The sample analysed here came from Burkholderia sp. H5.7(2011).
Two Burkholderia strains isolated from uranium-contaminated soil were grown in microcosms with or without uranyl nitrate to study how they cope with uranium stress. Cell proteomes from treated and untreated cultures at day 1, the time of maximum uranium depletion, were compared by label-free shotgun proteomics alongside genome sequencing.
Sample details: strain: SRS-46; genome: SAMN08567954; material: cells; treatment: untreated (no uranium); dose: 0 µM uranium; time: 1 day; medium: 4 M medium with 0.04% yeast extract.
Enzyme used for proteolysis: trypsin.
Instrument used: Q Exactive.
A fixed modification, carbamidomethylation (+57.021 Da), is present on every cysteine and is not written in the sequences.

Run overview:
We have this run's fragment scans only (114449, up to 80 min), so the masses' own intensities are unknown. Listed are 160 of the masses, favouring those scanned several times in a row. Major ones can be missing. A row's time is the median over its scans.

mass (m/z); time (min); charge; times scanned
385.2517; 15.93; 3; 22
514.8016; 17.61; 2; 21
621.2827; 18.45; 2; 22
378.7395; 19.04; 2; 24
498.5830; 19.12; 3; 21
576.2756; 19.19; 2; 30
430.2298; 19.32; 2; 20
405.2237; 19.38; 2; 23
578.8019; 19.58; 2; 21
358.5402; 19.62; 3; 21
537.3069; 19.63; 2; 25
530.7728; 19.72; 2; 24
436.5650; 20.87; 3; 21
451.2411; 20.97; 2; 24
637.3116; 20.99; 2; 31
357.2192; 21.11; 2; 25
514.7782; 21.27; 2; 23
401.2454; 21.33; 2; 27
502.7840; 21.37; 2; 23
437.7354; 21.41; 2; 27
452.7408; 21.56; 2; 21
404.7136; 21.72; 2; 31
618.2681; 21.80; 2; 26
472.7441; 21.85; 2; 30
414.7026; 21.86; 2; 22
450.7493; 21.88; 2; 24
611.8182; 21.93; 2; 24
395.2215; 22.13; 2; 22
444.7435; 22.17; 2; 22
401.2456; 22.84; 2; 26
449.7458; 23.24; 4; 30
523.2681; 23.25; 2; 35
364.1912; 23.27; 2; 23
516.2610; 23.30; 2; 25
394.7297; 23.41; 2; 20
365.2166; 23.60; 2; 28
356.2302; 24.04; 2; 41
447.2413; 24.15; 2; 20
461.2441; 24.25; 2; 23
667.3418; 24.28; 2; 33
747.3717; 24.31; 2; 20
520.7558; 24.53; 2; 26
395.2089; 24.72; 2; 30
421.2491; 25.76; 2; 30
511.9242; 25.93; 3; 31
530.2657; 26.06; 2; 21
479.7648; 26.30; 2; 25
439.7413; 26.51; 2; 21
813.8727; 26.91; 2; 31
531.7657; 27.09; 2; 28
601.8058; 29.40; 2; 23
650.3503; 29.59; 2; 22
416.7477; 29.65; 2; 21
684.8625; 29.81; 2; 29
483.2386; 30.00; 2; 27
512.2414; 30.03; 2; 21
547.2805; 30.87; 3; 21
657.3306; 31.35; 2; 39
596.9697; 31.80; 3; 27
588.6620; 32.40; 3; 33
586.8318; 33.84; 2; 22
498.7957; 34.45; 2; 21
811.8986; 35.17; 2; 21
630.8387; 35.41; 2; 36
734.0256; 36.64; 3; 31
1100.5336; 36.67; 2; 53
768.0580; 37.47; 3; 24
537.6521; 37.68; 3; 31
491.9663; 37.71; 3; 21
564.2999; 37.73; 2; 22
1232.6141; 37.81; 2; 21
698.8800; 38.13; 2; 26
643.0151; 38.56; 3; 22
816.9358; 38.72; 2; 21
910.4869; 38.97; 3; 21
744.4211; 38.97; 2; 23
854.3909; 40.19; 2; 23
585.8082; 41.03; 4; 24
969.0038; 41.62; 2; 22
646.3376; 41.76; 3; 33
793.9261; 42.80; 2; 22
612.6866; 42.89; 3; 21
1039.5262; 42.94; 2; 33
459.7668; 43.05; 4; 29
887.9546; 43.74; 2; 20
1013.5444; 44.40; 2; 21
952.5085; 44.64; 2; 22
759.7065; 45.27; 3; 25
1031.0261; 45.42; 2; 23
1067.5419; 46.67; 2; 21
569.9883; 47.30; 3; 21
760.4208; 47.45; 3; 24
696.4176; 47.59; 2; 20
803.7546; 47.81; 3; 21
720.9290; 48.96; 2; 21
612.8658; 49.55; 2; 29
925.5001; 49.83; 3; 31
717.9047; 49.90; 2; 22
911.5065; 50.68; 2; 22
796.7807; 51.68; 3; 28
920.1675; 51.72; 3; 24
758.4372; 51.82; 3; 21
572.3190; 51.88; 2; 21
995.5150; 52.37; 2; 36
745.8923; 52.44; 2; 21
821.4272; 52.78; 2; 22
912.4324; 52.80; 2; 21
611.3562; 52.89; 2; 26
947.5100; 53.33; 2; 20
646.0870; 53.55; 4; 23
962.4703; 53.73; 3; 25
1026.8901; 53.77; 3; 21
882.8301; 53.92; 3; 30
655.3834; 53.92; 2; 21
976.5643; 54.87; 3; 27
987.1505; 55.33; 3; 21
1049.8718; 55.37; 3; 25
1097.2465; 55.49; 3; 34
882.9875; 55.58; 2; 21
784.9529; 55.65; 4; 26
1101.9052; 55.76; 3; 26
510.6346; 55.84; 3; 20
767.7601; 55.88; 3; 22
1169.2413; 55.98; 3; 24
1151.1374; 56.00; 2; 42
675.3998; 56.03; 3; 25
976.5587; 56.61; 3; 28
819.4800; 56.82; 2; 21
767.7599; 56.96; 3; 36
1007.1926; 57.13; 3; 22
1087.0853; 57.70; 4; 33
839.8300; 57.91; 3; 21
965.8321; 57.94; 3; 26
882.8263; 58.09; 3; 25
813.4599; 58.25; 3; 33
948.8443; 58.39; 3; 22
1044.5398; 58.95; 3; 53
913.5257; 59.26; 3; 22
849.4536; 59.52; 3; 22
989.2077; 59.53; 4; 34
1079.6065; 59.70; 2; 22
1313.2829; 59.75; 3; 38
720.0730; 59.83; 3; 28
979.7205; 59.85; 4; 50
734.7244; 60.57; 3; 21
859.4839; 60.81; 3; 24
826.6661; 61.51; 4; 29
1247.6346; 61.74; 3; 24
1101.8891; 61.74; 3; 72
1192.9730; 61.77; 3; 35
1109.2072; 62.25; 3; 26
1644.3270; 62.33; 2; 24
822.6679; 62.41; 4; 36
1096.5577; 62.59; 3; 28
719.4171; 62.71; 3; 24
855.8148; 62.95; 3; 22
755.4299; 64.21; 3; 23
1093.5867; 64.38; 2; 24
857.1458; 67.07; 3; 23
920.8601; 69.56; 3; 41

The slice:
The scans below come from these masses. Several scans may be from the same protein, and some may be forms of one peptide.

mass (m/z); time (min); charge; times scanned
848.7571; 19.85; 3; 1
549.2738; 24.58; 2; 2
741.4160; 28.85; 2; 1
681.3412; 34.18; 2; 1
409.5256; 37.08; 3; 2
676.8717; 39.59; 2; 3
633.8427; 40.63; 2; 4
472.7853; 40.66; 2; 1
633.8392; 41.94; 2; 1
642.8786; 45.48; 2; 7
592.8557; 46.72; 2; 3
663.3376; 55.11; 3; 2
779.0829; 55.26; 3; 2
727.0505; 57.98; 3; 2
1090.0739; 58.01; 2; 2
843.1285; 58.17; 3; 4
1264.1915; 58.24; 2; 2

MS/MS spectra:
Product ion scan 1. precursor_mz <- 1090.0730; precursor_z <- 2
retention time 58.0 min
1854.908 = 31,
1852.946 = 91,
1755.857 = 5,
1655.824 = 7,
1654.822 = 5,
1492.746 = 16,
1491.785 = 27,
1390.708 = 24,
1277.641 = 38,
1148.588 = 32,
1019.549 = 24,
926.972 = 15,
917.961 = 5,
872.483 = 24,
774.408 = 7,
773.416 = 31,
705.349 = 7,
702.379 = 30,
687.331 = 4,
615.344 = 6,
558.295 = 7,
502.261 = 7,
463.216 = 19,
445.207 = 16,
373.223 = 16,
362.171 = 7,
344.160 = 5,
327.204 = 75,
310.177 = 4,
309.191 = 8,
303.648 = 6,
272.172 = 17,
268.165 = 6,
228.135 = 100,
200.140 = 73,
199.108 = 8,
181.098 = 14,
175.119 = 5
Leading candidate: NLVPTYTLEEFVASLETPR (confident)
Source protein: 6-phosphogluconate dehydrogenase, decarboxylating (CO711_31865, A0ABM6P3Z4, Burkholderia cepacia)
Fragment matches:
| m/z | ion |
|---|---|
| 175.119 | y_1 |
| 272.172 | y_2 |
| 373.223 | y_3 |
| 502.261 | y_4 |
| 615.344 | y_5 |
| 702.379 | y_6 |
| 773.416 | y_7 |
| 872.483 | y_8 |
| 1019.549 | y_9 |
| 1148.588 | y_10 |
| 1277.641 | y_11 |
| 1390.708 | y_12 |
| 1491.785 | y_13 |
| 1654.822 | y_14 |
| 1755.857 | y_15 |
| 1852.946 | y_16 |
| 926.972 | y_16^2 |
| 228.135 | b_2 |
| 327.204 | b_3 |
| 917.961 | y_16-H2O^2 |
| 309.191 | b_3-H2O |
| 310.177 | b_3-NH3 |
| 200.140 | a_2 |
| 181.098 | internal PT-H2O |
| 199.108 | internal PT |
| 344.160 | internal PTY-H2O |
| 362.171 | internal PTY |
| 463.216 | internal PTYT |
| 705.349 | internal PTYTLE |
| 1655.824 | y_14 M+1 |

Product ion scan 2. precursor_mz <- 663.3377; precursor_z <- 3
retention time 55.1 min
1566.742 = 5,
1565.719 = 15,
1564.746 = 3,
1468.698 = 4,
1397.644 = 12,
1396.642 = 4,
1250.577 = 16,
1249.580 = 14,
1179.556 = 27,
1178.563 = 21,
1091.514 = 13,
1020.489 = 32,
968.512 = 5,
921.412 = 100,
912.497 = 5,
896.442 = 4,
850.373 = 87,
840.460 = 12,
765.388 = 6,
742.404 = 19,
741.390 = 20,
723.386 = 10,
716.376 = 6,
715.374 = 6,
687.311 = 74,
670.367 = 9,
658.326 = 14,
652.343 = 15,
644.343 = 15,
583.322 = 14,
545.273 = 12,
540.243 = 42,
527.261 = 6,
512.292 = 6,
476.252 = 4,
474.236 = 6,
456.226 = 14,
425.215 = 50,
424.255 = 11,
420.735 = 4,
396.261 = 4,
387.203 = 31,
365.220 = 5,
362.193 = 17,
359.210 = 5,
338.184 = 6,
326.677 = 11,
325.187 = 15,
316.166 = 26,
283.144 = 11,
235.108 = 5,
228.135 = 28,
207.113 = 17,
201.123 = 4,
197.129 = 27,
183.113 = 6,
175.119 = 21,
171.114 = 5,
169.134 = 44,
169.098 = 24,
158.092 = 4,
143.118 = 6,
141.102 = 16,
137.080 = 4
Leading candidate: AGVPVPAFASAVAYFDSYR (confident)
Source protein: 6-phosphogluconate dehydrogenase, decarboxylating (CO711_31865, A0ABM6P3Z4, Burkholderia cepacia)
Fragment matches:
| m/z | ion |
|---|---|
| 175.119 | y_1 |
| 338.184 | y_2 |
| 425.215 | y_3 |
| 540.243 | y_4 |
| 687.311 | y_5 |
| 850.373 | y_6 |
| 921.412 | y_7 |
| 1020.489 | y_8 |
| 1091.514 | y_9 |
| 1249.580 | y_11 |
| 1396.642 | y_12 |
| 1564.746 | y_14 |
| 228.135 | b_3 |
| 325.187 | b_4 |
| 424.255 | b_5 |
| 968.512 | b_11 |
| 158.092 | y_1-NH3 |
| 396.261 | a_5 |
| 141.102 | internal PA-CO |
| 143.118 | internal AV-CO |
| 169.098 | internal PA |
| 169.134 | internal VP-CO |
| 171.114 | internal AV |
| 197.129 | internal VP |
| 207.113 | internal AY-CO |
| 235.108 | internal AY |
| 316.166 | internal PAF |
| 365.220 | internal PVPA |
| 387.203 | internal PAFA |
| 474.236 | internal PAFAS |
| 545.273 | internal PAFASA |
| 583.322 | internal PVPAFA |
| 1250.577 | y_11 M+1 |

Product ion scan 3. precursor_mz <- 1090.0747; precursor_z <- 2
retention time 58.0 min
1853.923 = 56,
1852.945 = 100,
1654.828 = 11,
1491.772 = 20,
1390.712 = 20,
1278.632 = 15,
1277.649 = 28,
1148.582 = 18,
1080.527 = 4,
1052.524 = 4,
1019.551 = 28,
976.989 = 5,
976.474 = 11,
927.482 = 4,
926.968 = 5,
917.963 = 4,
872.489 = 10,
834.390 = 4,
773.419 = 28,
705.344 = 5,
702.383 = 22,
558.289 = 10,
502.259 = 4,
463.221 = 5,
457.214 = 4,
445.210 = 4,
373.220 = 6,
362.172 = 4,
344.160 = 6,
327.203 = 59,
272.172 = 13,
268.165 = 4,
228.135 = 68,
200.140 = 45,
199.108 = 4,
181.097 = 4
The same precursor as scan 1 and at about the same time. Recurring here: scan 1's y_9, y_10, y_11, y_12, y_13, y_14, y_16 and y_16^2.
Leading candidate: NLVPTYTLEEFVASLETPR (confident)
Source protein: 6-phosphogluconate dehydrogenase, decarboxylating (CO711_31865, A0ABM6P3Z4, Burkholderia cepacia)
Fragment matches:
| m/z | ion |
|---|---|
| 272.172 | y_2 |
| 373.220 | y_3 |
| 502.259 | y_4 |
| 702.383 | y_6 |
| 773.419 | y_7 |
| 872.489 | y_8 |
| 1019.551 | y_9 |
| 1148.582 | y_10 |
| 1277.649 | y_11 |
| 1390.712 | y_12 |
| 1491.772 | y_13 |
| 1654.828 | y_14 |
| 1852.945 | y_16 |
| 926.968 | y_16^2 |
| 228.135 | b_2 |
| 327.203 | b_3 |
| 917.963 | y_16-H2O^2 |
| 200.140 | a_2 |
| 181.097 | internal PT-H2O |
| 199.108 | internal PT |
| 344.160 | internal PTY-H2O |
| 362.172 | internal PTY |
| 463.221 | internal PTYT |
| 705.344 | internal PTYTLE |

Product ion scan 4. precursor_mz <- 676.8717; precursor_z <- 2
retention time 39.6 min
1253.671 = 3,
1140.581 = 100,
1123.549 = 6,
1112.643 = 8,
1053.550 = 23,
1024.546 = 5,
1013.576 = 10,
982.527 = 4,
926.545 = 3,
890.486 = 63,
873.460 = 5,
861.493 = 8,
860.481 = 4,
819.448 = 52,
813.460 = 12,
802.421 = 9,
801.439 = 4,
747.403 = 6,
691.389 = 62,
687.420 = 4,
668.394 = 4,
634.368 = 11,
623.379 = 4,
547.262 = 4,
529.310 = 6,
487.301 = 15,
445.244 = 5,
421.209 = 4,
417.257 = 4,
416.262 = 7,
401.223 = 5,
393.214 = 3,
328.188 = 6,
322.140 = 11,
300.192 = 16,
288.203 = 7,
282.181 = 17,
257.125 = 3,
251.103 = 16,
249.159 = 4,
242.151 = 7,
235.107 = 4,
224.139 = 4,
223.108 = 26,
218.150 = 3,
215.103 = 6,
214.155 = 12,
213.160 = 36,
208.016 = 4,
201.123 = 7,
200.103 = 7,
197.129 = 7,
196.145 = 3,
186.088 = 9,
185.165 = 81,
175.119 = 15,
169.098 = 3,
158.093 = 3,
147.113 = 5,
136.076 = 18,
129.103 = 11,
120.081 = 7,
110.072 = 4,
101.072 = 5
Leading candidate: VISYAQGFAQLR (confident)
Source protein: 6-phosphogluconate dehydrogenase, decarboxylating (CO711_31865, A0ABM6P3Z4, Burkholderia cepacia)
Fragment matches:
| m/z | ion |
|---|---|
| 175.119 | y_1 |
| 288.203 | y_2 |
| 416.262 | y_3 |
| 487.301 | y_4 |
| 634.368 | y_5 |
| 691.389 | y_6 |
| 819.448 | y_7 |
| 890.486 | y_8 |
| 1053.550 | y_9 |
| 1140.581 | y_10 |
| 1253.671 | y_11 |
| 213.160 | b_2 |
| 300.192 | b_3 |
| 158.093 | y_1-NH3 |
| 802.421 | y_7-NH3 |
| 873.460 | y_8-NH3 |
| 1123.549 | y_10-NH3 |
| 282.181 | b_3-H2O |
| 445.244 | b_4-H2O |
| 185.165 | a_2 |
| 186.088 | internal QG |
| 200.103 | internal AQ |
| 201.123 | internal IS |
| 223.108 | internal SY-CO |
| 235.107 | internal YA |
| 251.103 | internal SY |
| 257.125 | internal AQG |
| 322.140 | internal SYA |
| 101.072 | imm Q |
| 120.081 | imm F |
| 136.076 | imm Y |
Likely co-fragmented peptide: QIVSIGNIPSAVR, charge 2, m/z 677.40; its peaks: b_2 242.151, y_5 529.310, y_8 813.460, y_9 926.545, y_10 1013.576, y_11 1112.643

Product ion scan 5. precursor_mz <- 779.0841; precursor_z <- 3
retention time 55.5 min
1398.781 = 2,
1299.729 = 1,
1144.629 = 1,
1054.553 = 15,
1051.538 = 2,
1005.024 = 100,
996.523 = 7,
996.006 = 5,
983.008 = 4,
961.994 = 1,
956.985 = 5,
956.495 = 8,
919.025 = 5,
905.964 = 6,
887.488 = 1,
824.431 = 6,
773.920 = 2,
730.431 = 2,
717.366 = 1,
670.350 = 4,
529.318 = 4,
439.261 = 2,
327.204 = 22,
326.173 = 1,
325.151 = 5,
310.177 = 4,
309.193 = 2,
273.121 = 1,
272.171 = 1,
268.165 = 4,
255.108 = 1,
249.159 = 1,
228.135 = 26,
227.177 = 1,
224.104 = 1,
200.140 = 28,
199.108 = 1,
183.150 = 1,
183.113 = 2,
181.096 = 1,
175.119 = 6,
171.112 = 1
Compared with scan 3, this peptide measures about 156.10 Da heavier. Recurring here: that scan's b_2 and b_3. Moved by the same mass, divided by the ion's charge: that scan's y_3 to 529.318 (y_4 here), y_16^2 to 1005.024 (y_17^2 here).
Leading candidate: NLVPTYTLEEFVASLETPRR (fairly confident)
Source protein: 6-phosphogluconate dehydrogenase, decarboxylating (CO711_31865, A0ABM6P3Z4, Burkholderia cepacia)
Fragment matches:
| m/z | ion |
|---|---|
| 175.119 | y_1 |
| 529.318 | y_4 |
| 717.366 | y_12^2 |
| 773.920 | y_13^2 |
| 824.431 | y_14^2 |
| 905.964 | y_15^2 |
| 956.495 | y_16^2 |
| 1005.024 | y_17^2 |
| 1054.553 | y_18^2 |
| 228.135 | b_2 |
| 327.204 | b_3 |
| 996.006 | y_17-H2O^2 |
| 996.523 | y_17-NH3^2 |
| 309.193 | b_3-H2O |
| 310.177 | b_3-NH3 |
| 670.350 | b_6-H2O |
| 200.140 | a_2 |
| 171.112 | internal VA |
| 181.096 | internal PT-H2O |
| 199.108 | internal PT |

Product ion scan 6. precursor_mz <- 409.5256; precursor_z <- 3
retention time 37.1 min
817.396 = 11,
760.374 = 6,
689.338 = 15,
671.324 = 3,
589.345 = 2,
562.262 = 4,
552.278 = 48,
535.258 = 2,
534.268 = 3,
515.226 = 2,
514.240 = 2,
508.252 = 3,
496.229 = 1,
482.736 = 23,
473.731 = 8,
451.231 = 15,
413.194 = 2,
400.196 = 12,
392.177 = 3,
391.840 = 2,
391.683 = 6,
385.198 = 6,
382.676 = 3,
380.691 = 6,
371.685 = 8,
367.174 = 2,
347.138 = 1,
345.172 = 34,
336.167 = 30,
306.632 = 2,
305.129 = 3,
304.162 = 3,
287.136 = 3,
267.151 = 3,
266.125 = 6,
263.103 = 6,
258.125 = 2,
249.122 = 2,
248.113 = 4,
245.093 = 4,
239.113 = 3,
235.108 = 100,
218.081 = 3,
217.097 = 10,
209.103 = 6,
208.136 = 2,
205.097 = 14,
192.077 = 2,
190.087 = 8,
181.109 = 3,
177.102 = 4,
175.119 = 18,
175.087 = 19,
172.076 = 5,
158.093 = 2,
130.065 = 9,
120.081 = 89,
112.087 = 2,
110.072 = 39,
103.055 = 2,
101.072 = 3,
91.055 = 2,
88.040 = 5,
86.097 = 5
Leading candidate: DFFGAHTFER (confident)
Source protein: 6-phosphogluconate dehydrogenase, decarboxylating (CO711_31865, A0ABM6P3Z4, Burkholderia cepacia)
Fragment matches:
| m/z | ion |
|---|---|
| 175.119 | y_1 |
| 304.162 | y_2 |
| 451.231 | y_3 |
| 552.278 | y_4 |
| 689.338 | y_5 |
| 345.172 | y_5^2 |
| 760.374 | y_6 |
| 380.691 | y_6^2 |
| 817.396 | y_7 |
| 482.736 | y_8^2 |
| 263.103 | b_2 |
| 158.093 | y_1-NH3 |
| 287.136 | y_2-NH3 |
| 534.268 | y_4-H2O |
| 671.324 | y_5-H2O |
| 336.167 | y_5-H2O^2 |
| 371.685 | y_6-H2O^2 |
| 400.196 | y_7-H2O^2 |
| 473.731 | y_8-H2O^2 |
| 245.093 | b_2-H2O |
| 88.040 | a_1 |
| 235.108 | a_2 |
| 177.102 | internal FG-CO |
| 181.109 | internal AH-CO |
| 205.097 | internal FG |
| 209.103 | internal AH |
| 239.113 | internal HT |
| 249.122 | internal TF |
| 266.125 | internal GAH |
| 367.174 | internal GAHT |
| 413.194 | internal FGAH |
| 515.226 | internal HTFE |
| 110.072 | imm H |
| 112.087 | imm R-NH3 |
| 120.081 | imm F |

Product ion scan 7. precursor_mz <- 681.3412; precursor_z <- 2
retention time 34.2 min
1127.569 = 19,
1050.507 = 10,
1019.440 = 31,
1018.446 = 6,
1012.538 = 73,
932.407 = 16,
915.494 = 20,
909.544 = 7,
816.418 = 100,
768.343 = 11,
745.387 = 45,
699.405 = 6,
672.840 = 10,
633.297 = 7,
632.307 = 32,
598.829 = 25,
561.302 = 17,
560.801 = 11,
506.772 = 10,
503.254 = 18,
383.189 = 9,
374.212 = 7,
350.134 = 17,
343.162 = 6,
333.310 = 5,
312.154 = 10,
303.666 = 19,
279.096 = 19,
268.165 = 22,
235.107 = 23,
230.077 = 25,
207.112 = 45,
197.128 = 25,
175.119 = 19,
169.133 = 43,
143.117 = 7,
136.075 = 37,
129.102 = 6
Leading candidate: AYDPVAVDEARR (confident)
Source protein: UDP-glucose 6-dehydrogenase (DM43_2871, A0AA88Z9E9, Burkholderia cepacia)
Fragment matches:
| m/z | ion |
|---|---|
| 175.119 | y_1 |
| 745.387 | y_6 |
| 816.418 | y_7 |
| 915.494 | y_8 |
| 1012.538 | y_9 |
| 506.772 | y_9^2 |
| 1127.569 | y_10 |
| 235.107 | b_2 |
| 350.134 | b_3 |
| 207.112 | a_2 |
| 672.840 | parent-NH3^2 |
| 169.133 | internal PV-CO |
| 197.128 | internal PV |
| 279.096 | internal YD |
| 312.154 | internal DPV |
| 383.189 | internal DPVA |
| 136.075 | imm Y |

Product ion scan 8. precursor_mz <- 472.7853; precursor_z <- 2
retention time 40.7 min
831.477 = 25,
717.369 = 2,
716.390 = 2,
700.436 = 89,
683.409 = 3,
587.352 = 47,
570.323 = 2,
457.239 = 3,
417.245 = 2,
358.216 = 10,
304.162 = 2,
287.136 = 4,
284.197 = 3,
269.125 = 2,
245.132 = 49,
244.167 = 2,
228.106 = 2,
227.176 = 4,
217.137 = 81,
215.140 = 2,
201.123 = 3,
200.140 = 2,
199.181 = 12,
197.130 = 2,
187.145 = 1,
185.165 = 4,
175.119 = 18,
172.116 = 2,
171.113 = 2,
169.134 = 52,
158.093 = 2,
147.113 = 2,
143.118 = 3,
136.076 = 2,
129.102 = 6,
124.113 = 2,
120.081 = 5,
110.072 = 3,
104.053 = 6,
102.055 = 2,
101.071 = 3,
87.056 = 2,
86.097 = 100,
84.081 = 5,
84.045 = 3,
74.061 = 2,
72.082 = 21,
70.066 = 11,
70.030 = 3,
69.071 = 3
Leading candidate: IMLIGLER (fairly confident)
Source protein: Amino acid ABC transporter substrate-binding protein (DF015_19175, A0AB74D4H8, Burkholderia ubonensis)
Fragment matches:
| m/z | ion |
|---|---|
| 175.119 | y_1 |
| 304.162 | y_2 |
| 417.245 | y_3 |
| 587.352 | y_5 |
| 700.436 | y_6 |
| 831.477 | y_7 |
| 245.132 | b_2 |
| 358.216 | b_3 |
| 158.093 | y_1-NH3 |
| 287.136 | y_2-NH3 |
| 457.239 | y_4-NH3 |
| 570.323 | y_5-NH3 |
| 683.409 | y_6-NH3 |
| 217.137 | a_2 |
| 143.118 | internal IG-CO |
| 171.113 | internal IG |
| 199.181 | internal LI-CO |
| 227.176 | internal LI |
| 284.197 | internal LIG |
| 84.045 | imm E-H2O |
| 86.097 | imm L/I |
| 102.055 | imm E |
| 104.053 | imm M |

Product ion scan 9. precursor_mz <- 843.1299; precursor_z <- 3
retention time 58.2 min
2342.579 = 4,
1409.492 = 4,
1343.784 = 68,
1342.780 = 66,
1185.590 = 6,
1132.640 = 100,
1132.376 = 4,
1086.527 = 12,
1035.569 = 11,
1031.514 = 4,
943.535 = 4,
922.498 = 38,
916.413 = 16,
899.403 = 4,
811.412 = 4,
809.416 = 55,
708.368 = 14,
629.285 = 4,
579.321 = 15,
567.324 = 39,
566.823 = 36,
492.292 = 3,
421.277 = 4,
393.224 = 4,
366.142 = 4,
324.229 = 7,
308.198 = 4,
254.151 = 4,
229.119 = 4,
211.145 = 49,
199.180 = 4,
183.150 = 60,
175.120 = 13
Leading candidate: WTSQNALDLGVPLPLITESVFAR (confident)
Source protein: 6-phosphogluconate dehydrogenase, decarboxylating (CO711_31865, A0ABM6P3Z4, Burkholderia cepacia)
Fragment matches:
| m/z | ion |
|---|---|
| 175.120 | y_1 |
| 393.224 | y_3 |
| 492.292 | y_4 |
| 579.321 | y_5 |
| 708.368 | y_6 |
| 809.416 | y_7 |
| 922.498 | y_8 |
| 1035.569 | y_9 |
| 1132.640 | y_10 |
| 566.823 | y_10^2 |
| 1342.780 | y_12 |
| 916.413 | b_8 |
| 1086.527 | b_10 |
| 1185.590 | b_11 |
| 899.403 | b_8-NH3 |
| 183.150 | internal PL-CO |
| 211.145 | internal PL |
| 229.119 | internal LD |
| 254.151 | internal GVP |
| 308.198 | internal PLP |
| 324.229 | internal LPL |
| 567.324 | y_10^2 M+1 |
| 1343.784 | y_12 M+1 |

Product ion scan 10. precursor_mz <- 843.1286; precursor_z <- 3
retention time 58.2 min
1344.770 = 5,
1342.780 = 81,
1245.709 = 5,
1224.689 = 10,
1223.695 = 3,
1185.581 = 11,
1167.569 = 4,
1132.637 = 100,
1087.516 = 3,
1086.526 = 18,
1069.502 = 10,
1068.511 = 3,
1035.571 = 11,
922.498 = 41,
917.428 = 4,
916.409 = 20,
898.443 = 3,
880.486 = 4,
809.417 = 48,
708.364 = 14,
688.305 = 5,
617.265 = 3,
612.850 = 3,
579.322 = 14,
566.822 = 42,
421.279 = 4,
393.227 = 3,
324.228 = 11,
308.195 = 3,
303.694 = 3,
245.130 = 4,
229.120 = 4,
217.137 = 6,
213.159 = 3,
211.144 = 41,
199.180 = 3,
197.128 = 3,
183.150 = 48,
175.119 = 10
The same precursor as scan 9 and at about the same time. The peaks in common include that scan's y_5, y_6, y_7, y_8, y_9, y_10, y_10^2 and y_12.
Leading candidate: WTSQNALDLGVPLPLITESVFAR (confident)
Source protein: 6-phosphogluconate dehydrogenase, decarboxylating (CO711_31865, A0ABM6P3Z4, Burkholderia cepacia)
Fragment matches:
| m/z | ion |
|---|---|
| 175.119 | y_1 |
| 393.227 | y_3 |
| 579.322 | y_5 |
| 708.364 | y_6 |
| 809.417 | y_7 |
| 922.498 | y_8 |
| 1035.571 | y_9 |
| 1132.637 | y_10 |
| 566.822 | y_10^2 |
| 1245.709 | y_11 |
| 1342.780 | y_12 |
| 617.265 | b_5 |
| 688.305 | b_6 |
| 916.409 | b_8 |
| 1086.526 | b_10 |
| 1185.581 | b_11 |
| 1068.511 | b_10-H2O |
| 1069.502 | b_10-NH3 |
| 1167.569 | b_11-H2O |
| 183.150 | internal PL-CO |
| 197.128 | internal VP |
| 211.144 | internal PL |
| 229.120 | internal LD |
| 308.195 | internal PLP |
| 324.228 | internal LPL |
| 421.279 | internal PLPL |

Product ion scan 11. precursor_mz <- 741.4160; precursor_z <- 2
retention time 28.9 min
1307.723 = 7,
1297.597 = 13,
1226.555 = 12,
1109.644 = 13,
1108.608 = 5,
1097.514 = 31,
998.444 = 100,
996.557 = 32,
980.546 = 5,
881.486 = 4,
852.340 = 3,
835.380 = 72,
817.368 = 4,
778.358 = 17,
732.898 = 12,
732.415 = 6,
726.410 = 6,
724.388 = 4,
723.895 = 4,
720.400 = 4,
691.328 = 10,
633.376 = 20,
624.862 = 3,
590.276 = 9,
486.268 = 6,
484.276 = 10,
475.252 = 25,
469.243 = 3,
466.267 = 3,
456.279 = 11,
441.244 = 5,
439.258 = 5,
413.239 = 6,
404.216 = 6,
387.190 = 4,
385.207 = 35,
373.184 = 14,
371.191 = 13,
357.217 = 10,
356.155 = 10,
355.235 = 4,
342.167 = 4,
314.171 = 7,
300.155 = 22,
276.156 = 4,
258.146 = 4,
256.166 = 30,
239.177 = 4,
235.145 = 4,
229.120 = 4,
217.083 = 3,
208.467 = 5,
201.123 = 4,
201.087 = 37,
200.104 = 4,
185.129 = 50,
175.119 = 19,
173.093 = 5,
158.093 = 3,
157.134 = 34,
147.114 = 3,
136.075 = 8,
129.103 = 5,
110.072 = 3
Leading candidate: SERLPANLVQAQR (confident)
Source protein: 6-phosphogluconate dehydrogenase, decarboxylating (CO711_31865, A0ABM6P3Z4, Burkholderia cepacia)
Fragment matches:
| m/z | ion |
|---|---|
| 175.119 | y_1 |
| 996.557 | y_9 |
| 1109.644 | y_10 |
| 633.376 | y_11^2 |
| 217.083 | b_2 |
| 373.184 | b_3 |
| 486.268 | b_4 |
| 881.486 | b_8 |
| 441.244 | b_8^2 |
| 980.546 | b_9 |
| 1108.608 | b_10 |
| 1307.723 | b_12 |
| 158.093 | y_1-NH3 |
| 624.862 | y_11-NH3^2 |
| 356.155 | b_3-NH3 |
| 469.243 | b_4-NH3 |
| 732.415 | parent-H2O^2 |
| 732.898 | parent-NH3^2 |

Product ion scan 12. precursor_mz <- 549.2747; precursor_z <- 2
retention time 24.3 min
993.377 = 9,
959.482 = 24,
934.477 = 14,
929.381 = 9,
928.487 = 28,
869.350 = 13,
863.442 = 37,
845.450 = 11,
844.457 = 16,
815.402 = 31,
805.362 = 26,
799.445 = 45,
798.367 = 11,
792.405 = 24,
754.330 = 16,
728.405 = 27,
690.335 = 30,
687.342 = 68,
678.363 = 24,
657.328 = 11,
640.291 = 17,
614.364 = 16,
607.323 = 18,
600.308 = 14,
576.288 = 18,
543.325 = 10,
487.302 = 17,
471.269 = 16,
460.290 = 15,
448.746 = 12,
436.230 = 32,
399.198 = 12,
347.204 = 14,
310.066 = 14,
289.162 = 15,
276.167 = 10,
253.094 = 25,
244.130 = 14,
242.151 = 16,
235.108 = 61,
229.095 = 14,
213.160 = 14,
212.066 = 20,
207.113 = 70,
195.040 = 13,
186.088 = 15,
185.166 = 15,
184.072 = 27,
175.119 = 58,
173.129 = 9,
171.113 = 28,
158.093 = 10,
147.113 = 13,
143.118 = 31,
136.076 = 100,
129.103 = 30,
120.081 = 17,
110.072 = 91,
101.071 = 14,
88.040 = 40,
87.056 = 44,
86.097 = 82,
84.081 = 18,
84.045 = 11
Leading candidate: YAANAM[Oxidation]LATR (confident)
Source protein: UDP-glucose 6-dehydrogenase (DM43_2871, A0AA88Z9E9, Burkholderia cepacia)
Fragment matches:
| m/z | ion |
|---|---|
| 175.119 | y_1 |
| 276.167 | y_2 |
| 347.204 | y_3 |
| 460.290 | y_4 |
| 607.323 | y_5 |
| 678.363 | y_6 |
| 792.405 | y_7 |
| 863.442 | y_8 |
| 934.477 | y_9 |
| 235.108 | b_2 |
| 158.093 | y_1-NH3 |
| 543.325 | y_5-CH4SO |
| 614.364 | y_6-CH4SO |
| 728.405 | y_7-CH4SO |
| 799.445 | y_8-CH4SO |
| 687.342 | b_7-CH4SO |
| 805.362 | b_8-NH3 |
| 207.113 | a_2 |
| 86.097 | imm L/I |
| 87.056 | imm N |
| 136.076 | imm Y |

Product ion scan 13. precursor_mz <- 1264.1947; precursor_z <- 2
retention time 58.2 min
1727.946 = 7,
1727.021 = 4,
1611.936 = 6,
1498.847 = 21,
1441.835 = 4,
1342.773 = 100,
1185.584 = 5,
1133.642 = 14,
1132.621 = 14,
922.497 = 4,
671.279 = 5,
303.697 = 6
Same neutral mass as scan 9, at another charge and at about the same time. Recurring here: that scan's b_11, y_8, y_10 and y_12.
Leading candidate: WTSQNALDLGVPLPLITESVFAR (fairly confident)
Source protein: 6-phosphogluconate dehydrogenase, decarboxylating (CO711_31865, A0ABM6P3Z4, Burkholderia cepacia)
Fragment matches:
| m/z | ion |
|---|---|
| 922.497 | y_8 |
| 1132.621 | y_10 |
| 1342.773 | y_12 |
| 1441.835 | y_13 |
| 1498.847 | y_14 |
| 1611.936 | y_15 |
| 1185.584 | b_11 |
| 671.279 | b_6-NH3 |

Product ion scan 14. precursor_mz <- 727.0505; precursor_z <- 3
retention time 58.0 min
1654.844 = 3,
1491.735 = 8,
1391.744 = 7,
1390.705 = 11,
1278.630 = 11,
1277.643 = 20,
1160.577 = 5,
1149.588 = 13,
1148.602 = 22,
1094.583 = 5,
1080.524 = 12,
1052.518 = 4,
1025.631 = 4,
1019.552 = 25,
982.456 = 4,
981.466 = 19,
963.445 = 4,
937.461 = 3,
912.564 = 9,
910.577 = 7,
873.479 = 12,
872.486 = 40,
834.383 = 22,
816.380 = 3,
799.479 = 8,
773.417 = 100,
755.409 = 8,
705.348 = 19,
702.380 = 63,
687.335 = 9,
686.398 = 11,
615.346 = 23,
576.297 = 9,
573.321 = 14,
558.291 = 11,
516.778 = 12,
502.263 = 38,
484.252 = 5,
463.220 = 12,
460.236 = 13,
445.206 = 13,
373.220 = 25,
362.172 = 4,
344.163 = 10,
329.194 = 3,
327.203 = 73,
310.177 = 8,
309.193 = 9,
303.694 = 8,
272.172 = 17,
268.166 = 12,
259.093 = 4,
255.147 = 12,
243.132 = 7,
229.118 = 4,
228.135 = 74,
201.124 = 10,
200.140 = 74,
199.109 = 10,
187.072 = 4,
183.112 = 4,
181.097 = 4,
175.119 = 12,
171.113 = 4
The same neutral mass as scan 1, at another charge and at about the same time. The peaks in common include scan 1's y_5, y_6, y_7, y_8, y_9, y_10, y_11 and y_14.
Leading candidate: NLVPTYTLEEFVASLETPR (confident)
Source protein: 6-phosphogluconate dehydrogenase, decarboxylating (CO711_31865, A0ABM6P3Z4, Burkholderia cepacia)
Fragment matches:
| m/z | ion |
|---|---|
| 175.119 | y_1 |
| 272.172 | y_2 |
| 373.220 | y_3 |
| 502.263 | y_4 |
| 615.346 | y_5 |
| 702.380 | y_6 |
| 773.417 | y_7 |
| 872.486 | y_8 |
| 1019.552 | y_9 |
| 1148.602 | y_10 |
| 1277.643 | y_11 |
| 1654.844 | y_14 |
| 228.135 | b_2 |
| 327.203 | b_3 |
| 1160.577 | b_10 |
| 255.147 | y_2-NH3 |
| 484.252 | y_4-H2O |
| 755.409 | y_7-H2O |
| 309.193 | b_3-H2O |
| 310.177 | b_3-NH3 |
| 200.140 | a_2 |
| 171.113 | internal VA |
| 181.097 | internal PT-H2O |
| 183.112 | internal SL-H2O |
| 199.109 | internal PT |
| 201.124 | internal SL |
| 243.132 | internal LE |
| 259.093 | internal EE |
| 344.163 | internal PTY-H2O |
| 362.172 | internal PTY |
| 463.220 | internal PTYT |
| 705.348 | internal PTYTLE |

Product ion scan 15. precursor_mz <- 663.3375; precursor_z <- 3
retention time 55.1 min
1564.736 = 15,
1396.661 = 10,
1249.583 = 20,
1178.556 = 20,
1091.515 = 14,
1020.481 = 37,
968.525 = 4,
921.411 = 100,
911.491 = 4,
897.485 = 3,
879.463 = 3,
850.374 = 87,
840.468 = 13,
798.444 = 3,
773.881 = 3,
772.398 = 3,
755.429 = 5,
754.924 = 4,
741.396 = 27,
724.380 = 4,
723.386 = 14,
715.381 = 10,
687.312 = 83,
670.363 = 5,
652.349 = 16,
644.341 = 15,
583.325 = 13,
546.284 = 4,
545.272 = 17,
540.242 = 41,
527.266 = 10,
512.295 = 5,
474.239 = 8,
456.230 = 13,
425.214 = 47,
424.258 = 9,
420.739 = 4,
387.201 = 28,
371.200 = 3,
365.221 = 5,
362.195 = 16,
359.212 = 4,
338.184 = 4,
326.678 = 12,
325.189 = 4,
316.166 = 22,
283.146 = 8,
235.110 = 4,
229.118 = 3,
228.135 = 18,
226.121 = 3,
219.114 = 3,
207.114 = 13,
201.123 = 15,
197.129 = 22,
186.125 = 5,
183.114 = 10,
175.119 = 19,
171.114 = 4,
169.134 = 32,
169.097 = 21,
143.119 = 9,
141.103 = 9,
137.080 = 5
The same precursor as scan 2 and at about the same time. Shared peaks include scan 2's y_5, y_6, y_7, y_8, y_9, y_11, y_12 and y_14.
Leading candidate: AGVPVPAFASAVAYFDSYR (confident)
Source protein: 6-phosphogluconate dehydrogenase, decarboxylating (CO711_31865, A0ABM6P3Z4, Burkholderia cepacia)
Fragment matches:
| m/z | ion |
|---|---|
| 175.119 | y_1 |
| 338.184 | y_2 |
| 425.214 | y_3 |
| 540.242 | y_4 |
| 687.312 | y_5 |
| 850.374 | y_6 |
| 921.411 | y_7 |
| 1020.481 | y_8 |
| 1091.515 | y_9 |
| 1178.556 | y_10 |
| 1249.583 | y_11 |
| 1396.661 | y_12 |
| 1564.736 | y_14 |
| 228.135 | b_3 |
| 325.189 | b_4 |
| 424.258 | b_5 |
| 897.485 | b_10 |
| 968.525 | b_11 |
| 773.881 | y_14-H2O^2 |
| 879.463 | b_10-H2O |
| 141.103 | internal PA-CO |
| 143.119 | internal AV-CO |
| 169.097 | internal PA |
| 169.134 | internal VP-CO |
| 171.114 | internal AV |
| 197.129 | internal VP |
| 207.114 | internal AY-CO |
| 219.114 | internal AF |
| 235.110 | internal AY |
| 316.166 | internal PAF |
| 365.221 | internal PVPA |
| 387.201 | internal PAFA |
| 474.239 | internal PAFAS |
| 545.272 | internal PAFASA |
| 583.325 | internal PVPAFA |

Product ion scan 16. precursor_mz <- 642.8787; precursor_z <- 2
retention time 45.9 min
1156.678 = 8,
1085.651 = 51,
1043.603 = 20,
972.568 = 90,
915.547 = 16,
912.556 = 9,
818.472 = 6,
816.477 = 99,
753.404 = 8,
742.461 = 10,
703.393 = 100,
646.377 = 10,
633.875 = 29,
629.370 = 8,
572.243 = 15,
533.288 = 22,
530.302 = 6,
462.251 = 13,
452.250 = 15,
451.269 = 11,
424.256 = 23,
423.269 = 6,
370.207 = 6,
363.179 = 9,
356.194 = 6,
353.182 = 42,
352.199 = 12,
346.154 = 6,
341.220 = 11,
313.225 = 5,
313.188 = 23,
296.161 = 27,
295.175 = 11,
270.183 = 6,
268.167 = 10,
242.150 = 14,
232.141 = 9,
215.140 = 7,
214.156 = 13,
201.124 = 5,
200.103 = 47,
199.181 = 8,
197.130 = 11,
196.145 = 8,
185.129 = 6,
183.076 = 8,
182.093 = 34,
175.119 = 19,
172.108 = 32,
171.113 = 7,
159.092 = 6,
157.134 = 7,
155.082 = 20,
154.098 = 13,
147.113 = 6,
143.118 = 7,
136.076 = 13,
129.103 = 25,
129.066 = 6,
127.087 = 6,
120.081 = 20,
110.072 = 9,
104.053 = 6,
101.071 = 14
Leading candidate: QAIGVIGLAVMGR (confident)
Source protein: 6-phosphogluconate dehydrogenase, decarboxylating (CO711_31865, A0ABM6P3Z4, Burkholderia cepacia)
Fragment matches:
| m/z | ion |
|---|---|
| 175.119 | y_1 |
| 232.141 | y_2 |
| 363.179 | y_3 |
| 462.251 | y_4 |
| 533.288 | y_5 |
| 646.377 | y_6 |
| 703.393 | y_7 |
| 352.199 | y_7^2 |
| 816.477 | y_8 |
| 915.547 | y_9 |
| 972.568 | y_10 |
| 1085.651 | y_11 |
| 200.103 | b_2 |
| 313.188 | b_3 |
| 370.207 | b_4 |
| 346.154 | y_3-NH3 |
| 182.093 | b_2-H2O |
| 183.076 | b_2-NH3 |
| 295.175 | b_3-H2O |
| 296.161 | b_3-NH3 |
| 353.182 | b_4-NH3 |
| 451.269 | b_5-H2O |
| 452.250 | b_5-NH3 |
| 101.071 | a_1 |
| 172.108 | a_2 |
| 633.875 | parent-H2O^2 |
| 143.118 | internal IG-CO |
| 157.134 | internal AI-CO |
| 171.113 | internal IG |
| 185.129 | internal AI |
| 270.183 | internal IGV |
| 341.220 | internal AIGV |
| 104.053 | imm M |
Likely co-fragmented peptide: QIMGLLVNQLR, charge 2, m/z 642.88; its peaks: b_2 242.150, y_4 530.302, y_5 629.370, y_6 742.461, y_9 1043.603

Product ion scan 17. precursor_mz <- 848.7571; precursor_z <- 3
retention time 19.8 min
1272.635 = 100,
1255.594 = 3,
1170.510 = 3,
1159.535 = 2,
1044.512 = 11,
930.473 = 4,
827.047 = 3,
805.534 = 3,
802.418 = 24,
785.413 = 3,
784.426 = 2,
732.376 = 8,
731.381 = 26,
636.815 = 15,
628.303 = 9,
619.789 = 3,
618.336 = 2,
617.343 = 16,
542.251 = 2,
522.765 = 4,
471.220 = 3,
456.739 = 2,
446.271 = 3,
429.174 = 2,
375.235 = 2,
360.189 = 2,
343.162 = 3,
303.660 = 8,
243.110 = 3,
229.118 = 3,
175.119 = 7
Leading candidate: unassigned

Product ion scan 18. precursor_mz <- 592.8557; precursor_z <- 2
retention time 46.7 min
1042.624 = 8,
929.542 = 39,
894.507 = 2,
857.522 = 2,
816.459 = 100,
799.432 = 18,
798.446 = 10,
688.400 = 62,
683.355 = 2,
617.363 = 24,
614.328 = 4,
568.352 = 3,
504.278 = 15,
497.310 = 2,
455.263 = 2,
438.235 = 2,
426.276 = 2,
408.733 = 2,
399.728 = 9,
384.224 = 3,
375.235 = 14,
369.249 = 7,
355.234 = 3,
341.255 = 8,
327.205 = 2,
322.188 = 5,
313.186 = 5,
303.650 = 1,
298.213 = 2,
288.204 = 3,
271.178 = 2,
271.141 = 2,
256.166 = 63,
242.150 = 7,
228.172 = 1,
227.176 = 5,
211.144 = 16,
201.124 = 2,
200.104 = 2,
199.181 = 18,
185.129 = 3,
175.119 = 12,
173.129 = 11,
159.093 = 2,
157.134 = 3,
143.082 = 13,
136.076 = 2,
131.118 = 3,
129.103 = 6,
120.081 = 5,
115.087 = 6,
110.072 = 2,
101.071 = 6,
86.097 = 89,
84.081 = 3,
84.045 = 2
Leading candidate: AALIQALESIR (confident)
Source protein: Amino acid ABC transporter substrate-binding protein (DF015_19175, A0AB74D4H8, Burkholderia ubonensis)
Fragment matches:
| m/z | ion |
|---|---|
| 175.119 | y_1 |
| 288.204 | y_2 |
| 375.235 | y_3 |
| 504.278 | y_4 |
| 617.363 | y_5 |
| 688.400 | y_6 |
| 816.459 | y_7 |
| 408.733 | y_7^2 |
| 929.542 | y_8 |
| 1042.624 | y_9 |
| 143.082 | b_2 |
| 256.166 | b_3 |
| 369.249 | b_4 |
| 497.310 | b_5 |
| 568.352 | b_6 |
| 271.178 | y_2-NH3 |
| 798.446 | y_7-H2O |
| 799.432 | y_7-NH3 |
| 399.728 | y_7-H2O^2 |
| 115.087 | a_2 |
| 228.172 | a_3 |
| 341.255 | a_4 |
| 157.134 | internal AL-CO |
| 173.129 | internal SI-CO |
| 185.129 | internal AL |
| 199.181 | internal LI-CO |
| 200.104 | internal QA |
| 201.124 | internal SI |
| 227.176 | internal LI |
| 242.150 | internal IQ |
| 298.213 | internal ALI |
| 313.186 | internal IQA |
| 355.234 | internal LIQ |
| 84.045 | imm E-H2O |
| 86.097 | imm L/I |
| 101.071 | imm Q |

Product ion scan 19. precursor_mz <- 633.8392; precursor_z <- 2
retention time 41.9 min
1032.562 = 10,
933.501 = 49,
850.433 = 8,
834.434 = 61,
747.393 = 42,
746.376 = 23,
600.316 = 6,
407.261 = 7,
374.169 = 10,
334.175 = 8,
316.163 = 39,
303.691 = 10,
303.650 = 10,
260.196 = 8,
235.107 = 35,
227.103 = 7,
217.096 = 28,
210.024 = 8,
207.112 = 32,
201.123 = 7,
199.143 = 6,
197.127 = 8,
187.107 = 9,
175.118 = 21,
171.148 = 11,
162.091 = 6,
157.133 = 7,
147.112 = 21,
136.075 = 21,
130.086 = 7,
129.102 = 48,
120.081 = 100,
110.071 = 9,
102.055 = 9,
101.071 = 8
Leading candidate: FSVVSNPEFLK (confident)
Source protein: UDP-glucose 6-dehydrogenase (DM43_2871, A0AA88Z9E9, Burkholderia cepacia)
Fragment matches:
| m/z | ion |
|---|---|
| 147.112 | y_1 |
| 260.196 | y_2 |
| 407.261 | y_3 |
| 747.393 | y_6 |
| 834.434 | y_7 |
| 933.501 | y_8 |
| 1032.562 | y_9 |
| 235.107 | b_2 |
| 334.175 | b_3 |
| 129.102 | y_1-H2O |
| 130.086 | y_1-NH3 |
| 217.096 | b_2-H2O |
| 316.163 | b_3-H2O |
| 207.112 | a_2 |
| 171.148 | internal VV-CO |
| 187.107 | internal SV |
| 199.143 | internal VV |
| 227.103 | internal PE |
| 374.169 | internal PEF |
| 102.055 | imm E |
| 120.081 | imm F |

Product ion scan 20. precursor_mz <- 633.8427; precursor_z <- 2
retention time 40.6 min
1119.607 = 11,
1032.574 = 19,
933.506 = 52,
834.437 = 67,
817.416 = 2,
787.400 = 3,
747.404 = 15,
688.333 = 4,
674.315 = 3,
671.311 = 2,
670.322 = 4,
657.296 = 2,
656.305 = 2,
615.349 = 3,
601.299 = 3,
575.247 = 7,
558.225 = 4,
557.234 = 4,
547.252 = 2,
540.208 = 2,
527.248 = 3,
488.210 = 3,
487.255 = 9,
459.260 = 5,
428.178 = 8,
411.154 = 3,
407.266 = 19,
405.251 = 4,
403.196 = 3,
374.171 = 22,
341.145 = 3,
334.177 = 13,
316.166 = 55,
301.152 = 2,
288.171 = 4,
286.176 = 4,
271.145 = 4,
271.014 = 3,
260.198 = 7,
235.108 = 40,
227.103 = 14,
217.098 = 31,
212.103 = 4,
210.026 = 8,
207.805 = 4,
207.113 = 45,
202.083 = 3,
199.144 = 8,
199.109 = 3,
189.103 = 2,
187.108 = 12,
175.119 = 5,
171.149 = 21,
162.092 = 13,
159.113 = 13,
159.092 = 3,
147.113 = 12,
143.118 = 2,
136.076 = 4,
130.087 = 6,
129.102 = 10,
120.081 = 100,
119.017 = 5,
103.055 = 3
The same precursor as scan 19. Recurring here: that scan's b_3, y_1, y_2, y_3, y_6, y_7, y_8 and y_9.
Leading candidate: FSVVSNPEFLK (confident)
Source protein: UDP-glucose 6-dehydrogenase (DM43_2871, A0AA88Z9E9, Burkholderia cepacia)
Fragment matches:
| m/z | ion |
|---|---|
| 147.113 | y_1 |
| 260.198 | y_2 |
| 407.266 | y_3 |
| 747.404 | y_6 |
| 834.437 | y_7 |
| 933.506 | y_8 |
| 1032.574 | y_9 |
| 1119.607 | y_10 |
| 235.108 | b_2 |
| 334.177 | b_3 |
| 129.102 | y_1-H2O |
| 130.087 | y_1-NH3 |
| 615.349 | y_5-H2O |
| 817.416 | y_7-NH3 |
| 217.098 | b_2-H2O |
| 316.166 | b_3-H2O |
| 207.113 | a_2 |
| 159.113 | internal SV-CO |
| 171.149 | internal VV-CO |
| 187.108 | internal SV |
| 199.109 | internal PE-CO |
| 199.144 | internal VV |
| 202.083 | internal SN |
| 212.103 | internal NP |
| 227.103 | internal PE |
| 286.176 | internal SVV |
| 301.152 | internal VSN |
| 341.145 | internal NPE |
| 374.171 | internal PEF |
| 428.178 | internal SNPE |
| 487.255 | internal PEFL |
| 120.081 | imm F |

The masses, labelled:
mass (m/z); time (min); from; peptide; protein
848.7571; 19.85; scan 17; unlabelled; -
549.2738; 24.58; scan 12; YAANAM[Oxidation]LATR; UDP-glucose 6-dehydrogenase (A0AA88Z9E9)
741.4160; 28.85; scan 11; SERLPANLVQAQR; 6-phosphogluconate dehydrogenase, decarboxylating (A0ABM6P3Z4)
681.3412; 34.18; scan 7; AYDPVAVDEARR; UDP-glucose 6-dehydrogenase (A0AA88Z9E9)
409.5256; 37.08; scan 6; DFFGAHTFER; 6-phosphogluconate dehydrogenase, decarboxylating (A0ABM6P3Z4)
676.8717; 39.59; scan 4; VISYAQGFAQLR; 6-phosphogluconate dehydrogenase, decarboxylating (A0ABM6P3Z4)
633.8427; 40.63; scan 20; FSVVSNPEFLK; UDP-glucose 6-dehydrogenase (A0AA88Z9E9)
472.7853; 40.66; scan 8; IMLIGLER; Amino acid ABC transporter substrate-binding protein (A0AB74D4H8)
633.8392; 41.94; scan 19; FSVVSNPEFLK; UDP-glucose 6-dehydrogenase (A0AA88Z9E9)
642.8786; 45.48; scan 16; QAIGVIGLAVMGR; 6-phosphogluconate dehydrogenase, decarboxylating (A0ABM6P3Z4)
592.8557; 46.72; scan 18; AALIQALESIR; Amino acid ABC transporter substrate-binding protein (A0AB74D4H8)
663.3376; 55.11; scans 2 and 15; AGVPVPAFASAVAYFDSYR; 6-phosphogluconate dehydrogenase, decarboxylating (A0ABM6P3Z4)
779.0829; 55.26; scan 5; NLVPTYTLEEFVASLETPRR; 6-phosphogluconate dehydrogenase, decarboxylating (A0ABM6P3Z4)
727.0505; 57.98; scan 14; NLVPTYTLEEFVASLETPR; 6-phosphogluconate dehydrogenase, decarboxylating (A0ABM6P3Z4)
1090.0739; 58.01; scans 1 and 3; NLVPTYTLEEFVASLETPR; 6-phosphogluconate dehydrogenase, decarboxylating (A0ABM6P3Z4)
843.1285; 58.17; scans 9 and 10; WTSQNALDLGVPLPLITESVFAR; 6-phosphogluconate dehydrogenase, decarboxylating (A0ABM6P3Z4)
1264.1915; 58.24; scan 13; WTSQNALDLGVPLPLITESVFAR; 6-phosphogluconate dehydrogenase, decarboxylating (A0ABM6P3Z4)

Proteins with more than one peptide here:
- Scans 1, 2, 3, 4, 5, 6, 9, 10, 11, 13, 14, 15 and 16: 8 peptides of 6-phosphogluconate dehydrogenase, decarboxylating (CO711_31865, A0ABM6P3Z4, Burkholderia cepacia). These scans cover residues 4-16, 50-69, 267-289, 333-344 and 417-458 of its 470 residues.
- Scans 7, 12, 19 and 20: 3 peptides of UDP-glucose 6-dehydrogenase (DM43_2871, A0AA88Z9E9, Burkholderia cepacia). These scans cover residues 151-161, 219-228 and 362-373 of its 466 residues.
- Scans 8 and 18: 2 peptides of Amino acid ABC transporter substrate-binding protein (DF015_19175, A0AB74D4H8, Burkholderia ubonensis). These scans cover residues 334-341 and 349-359 of its 399 residues.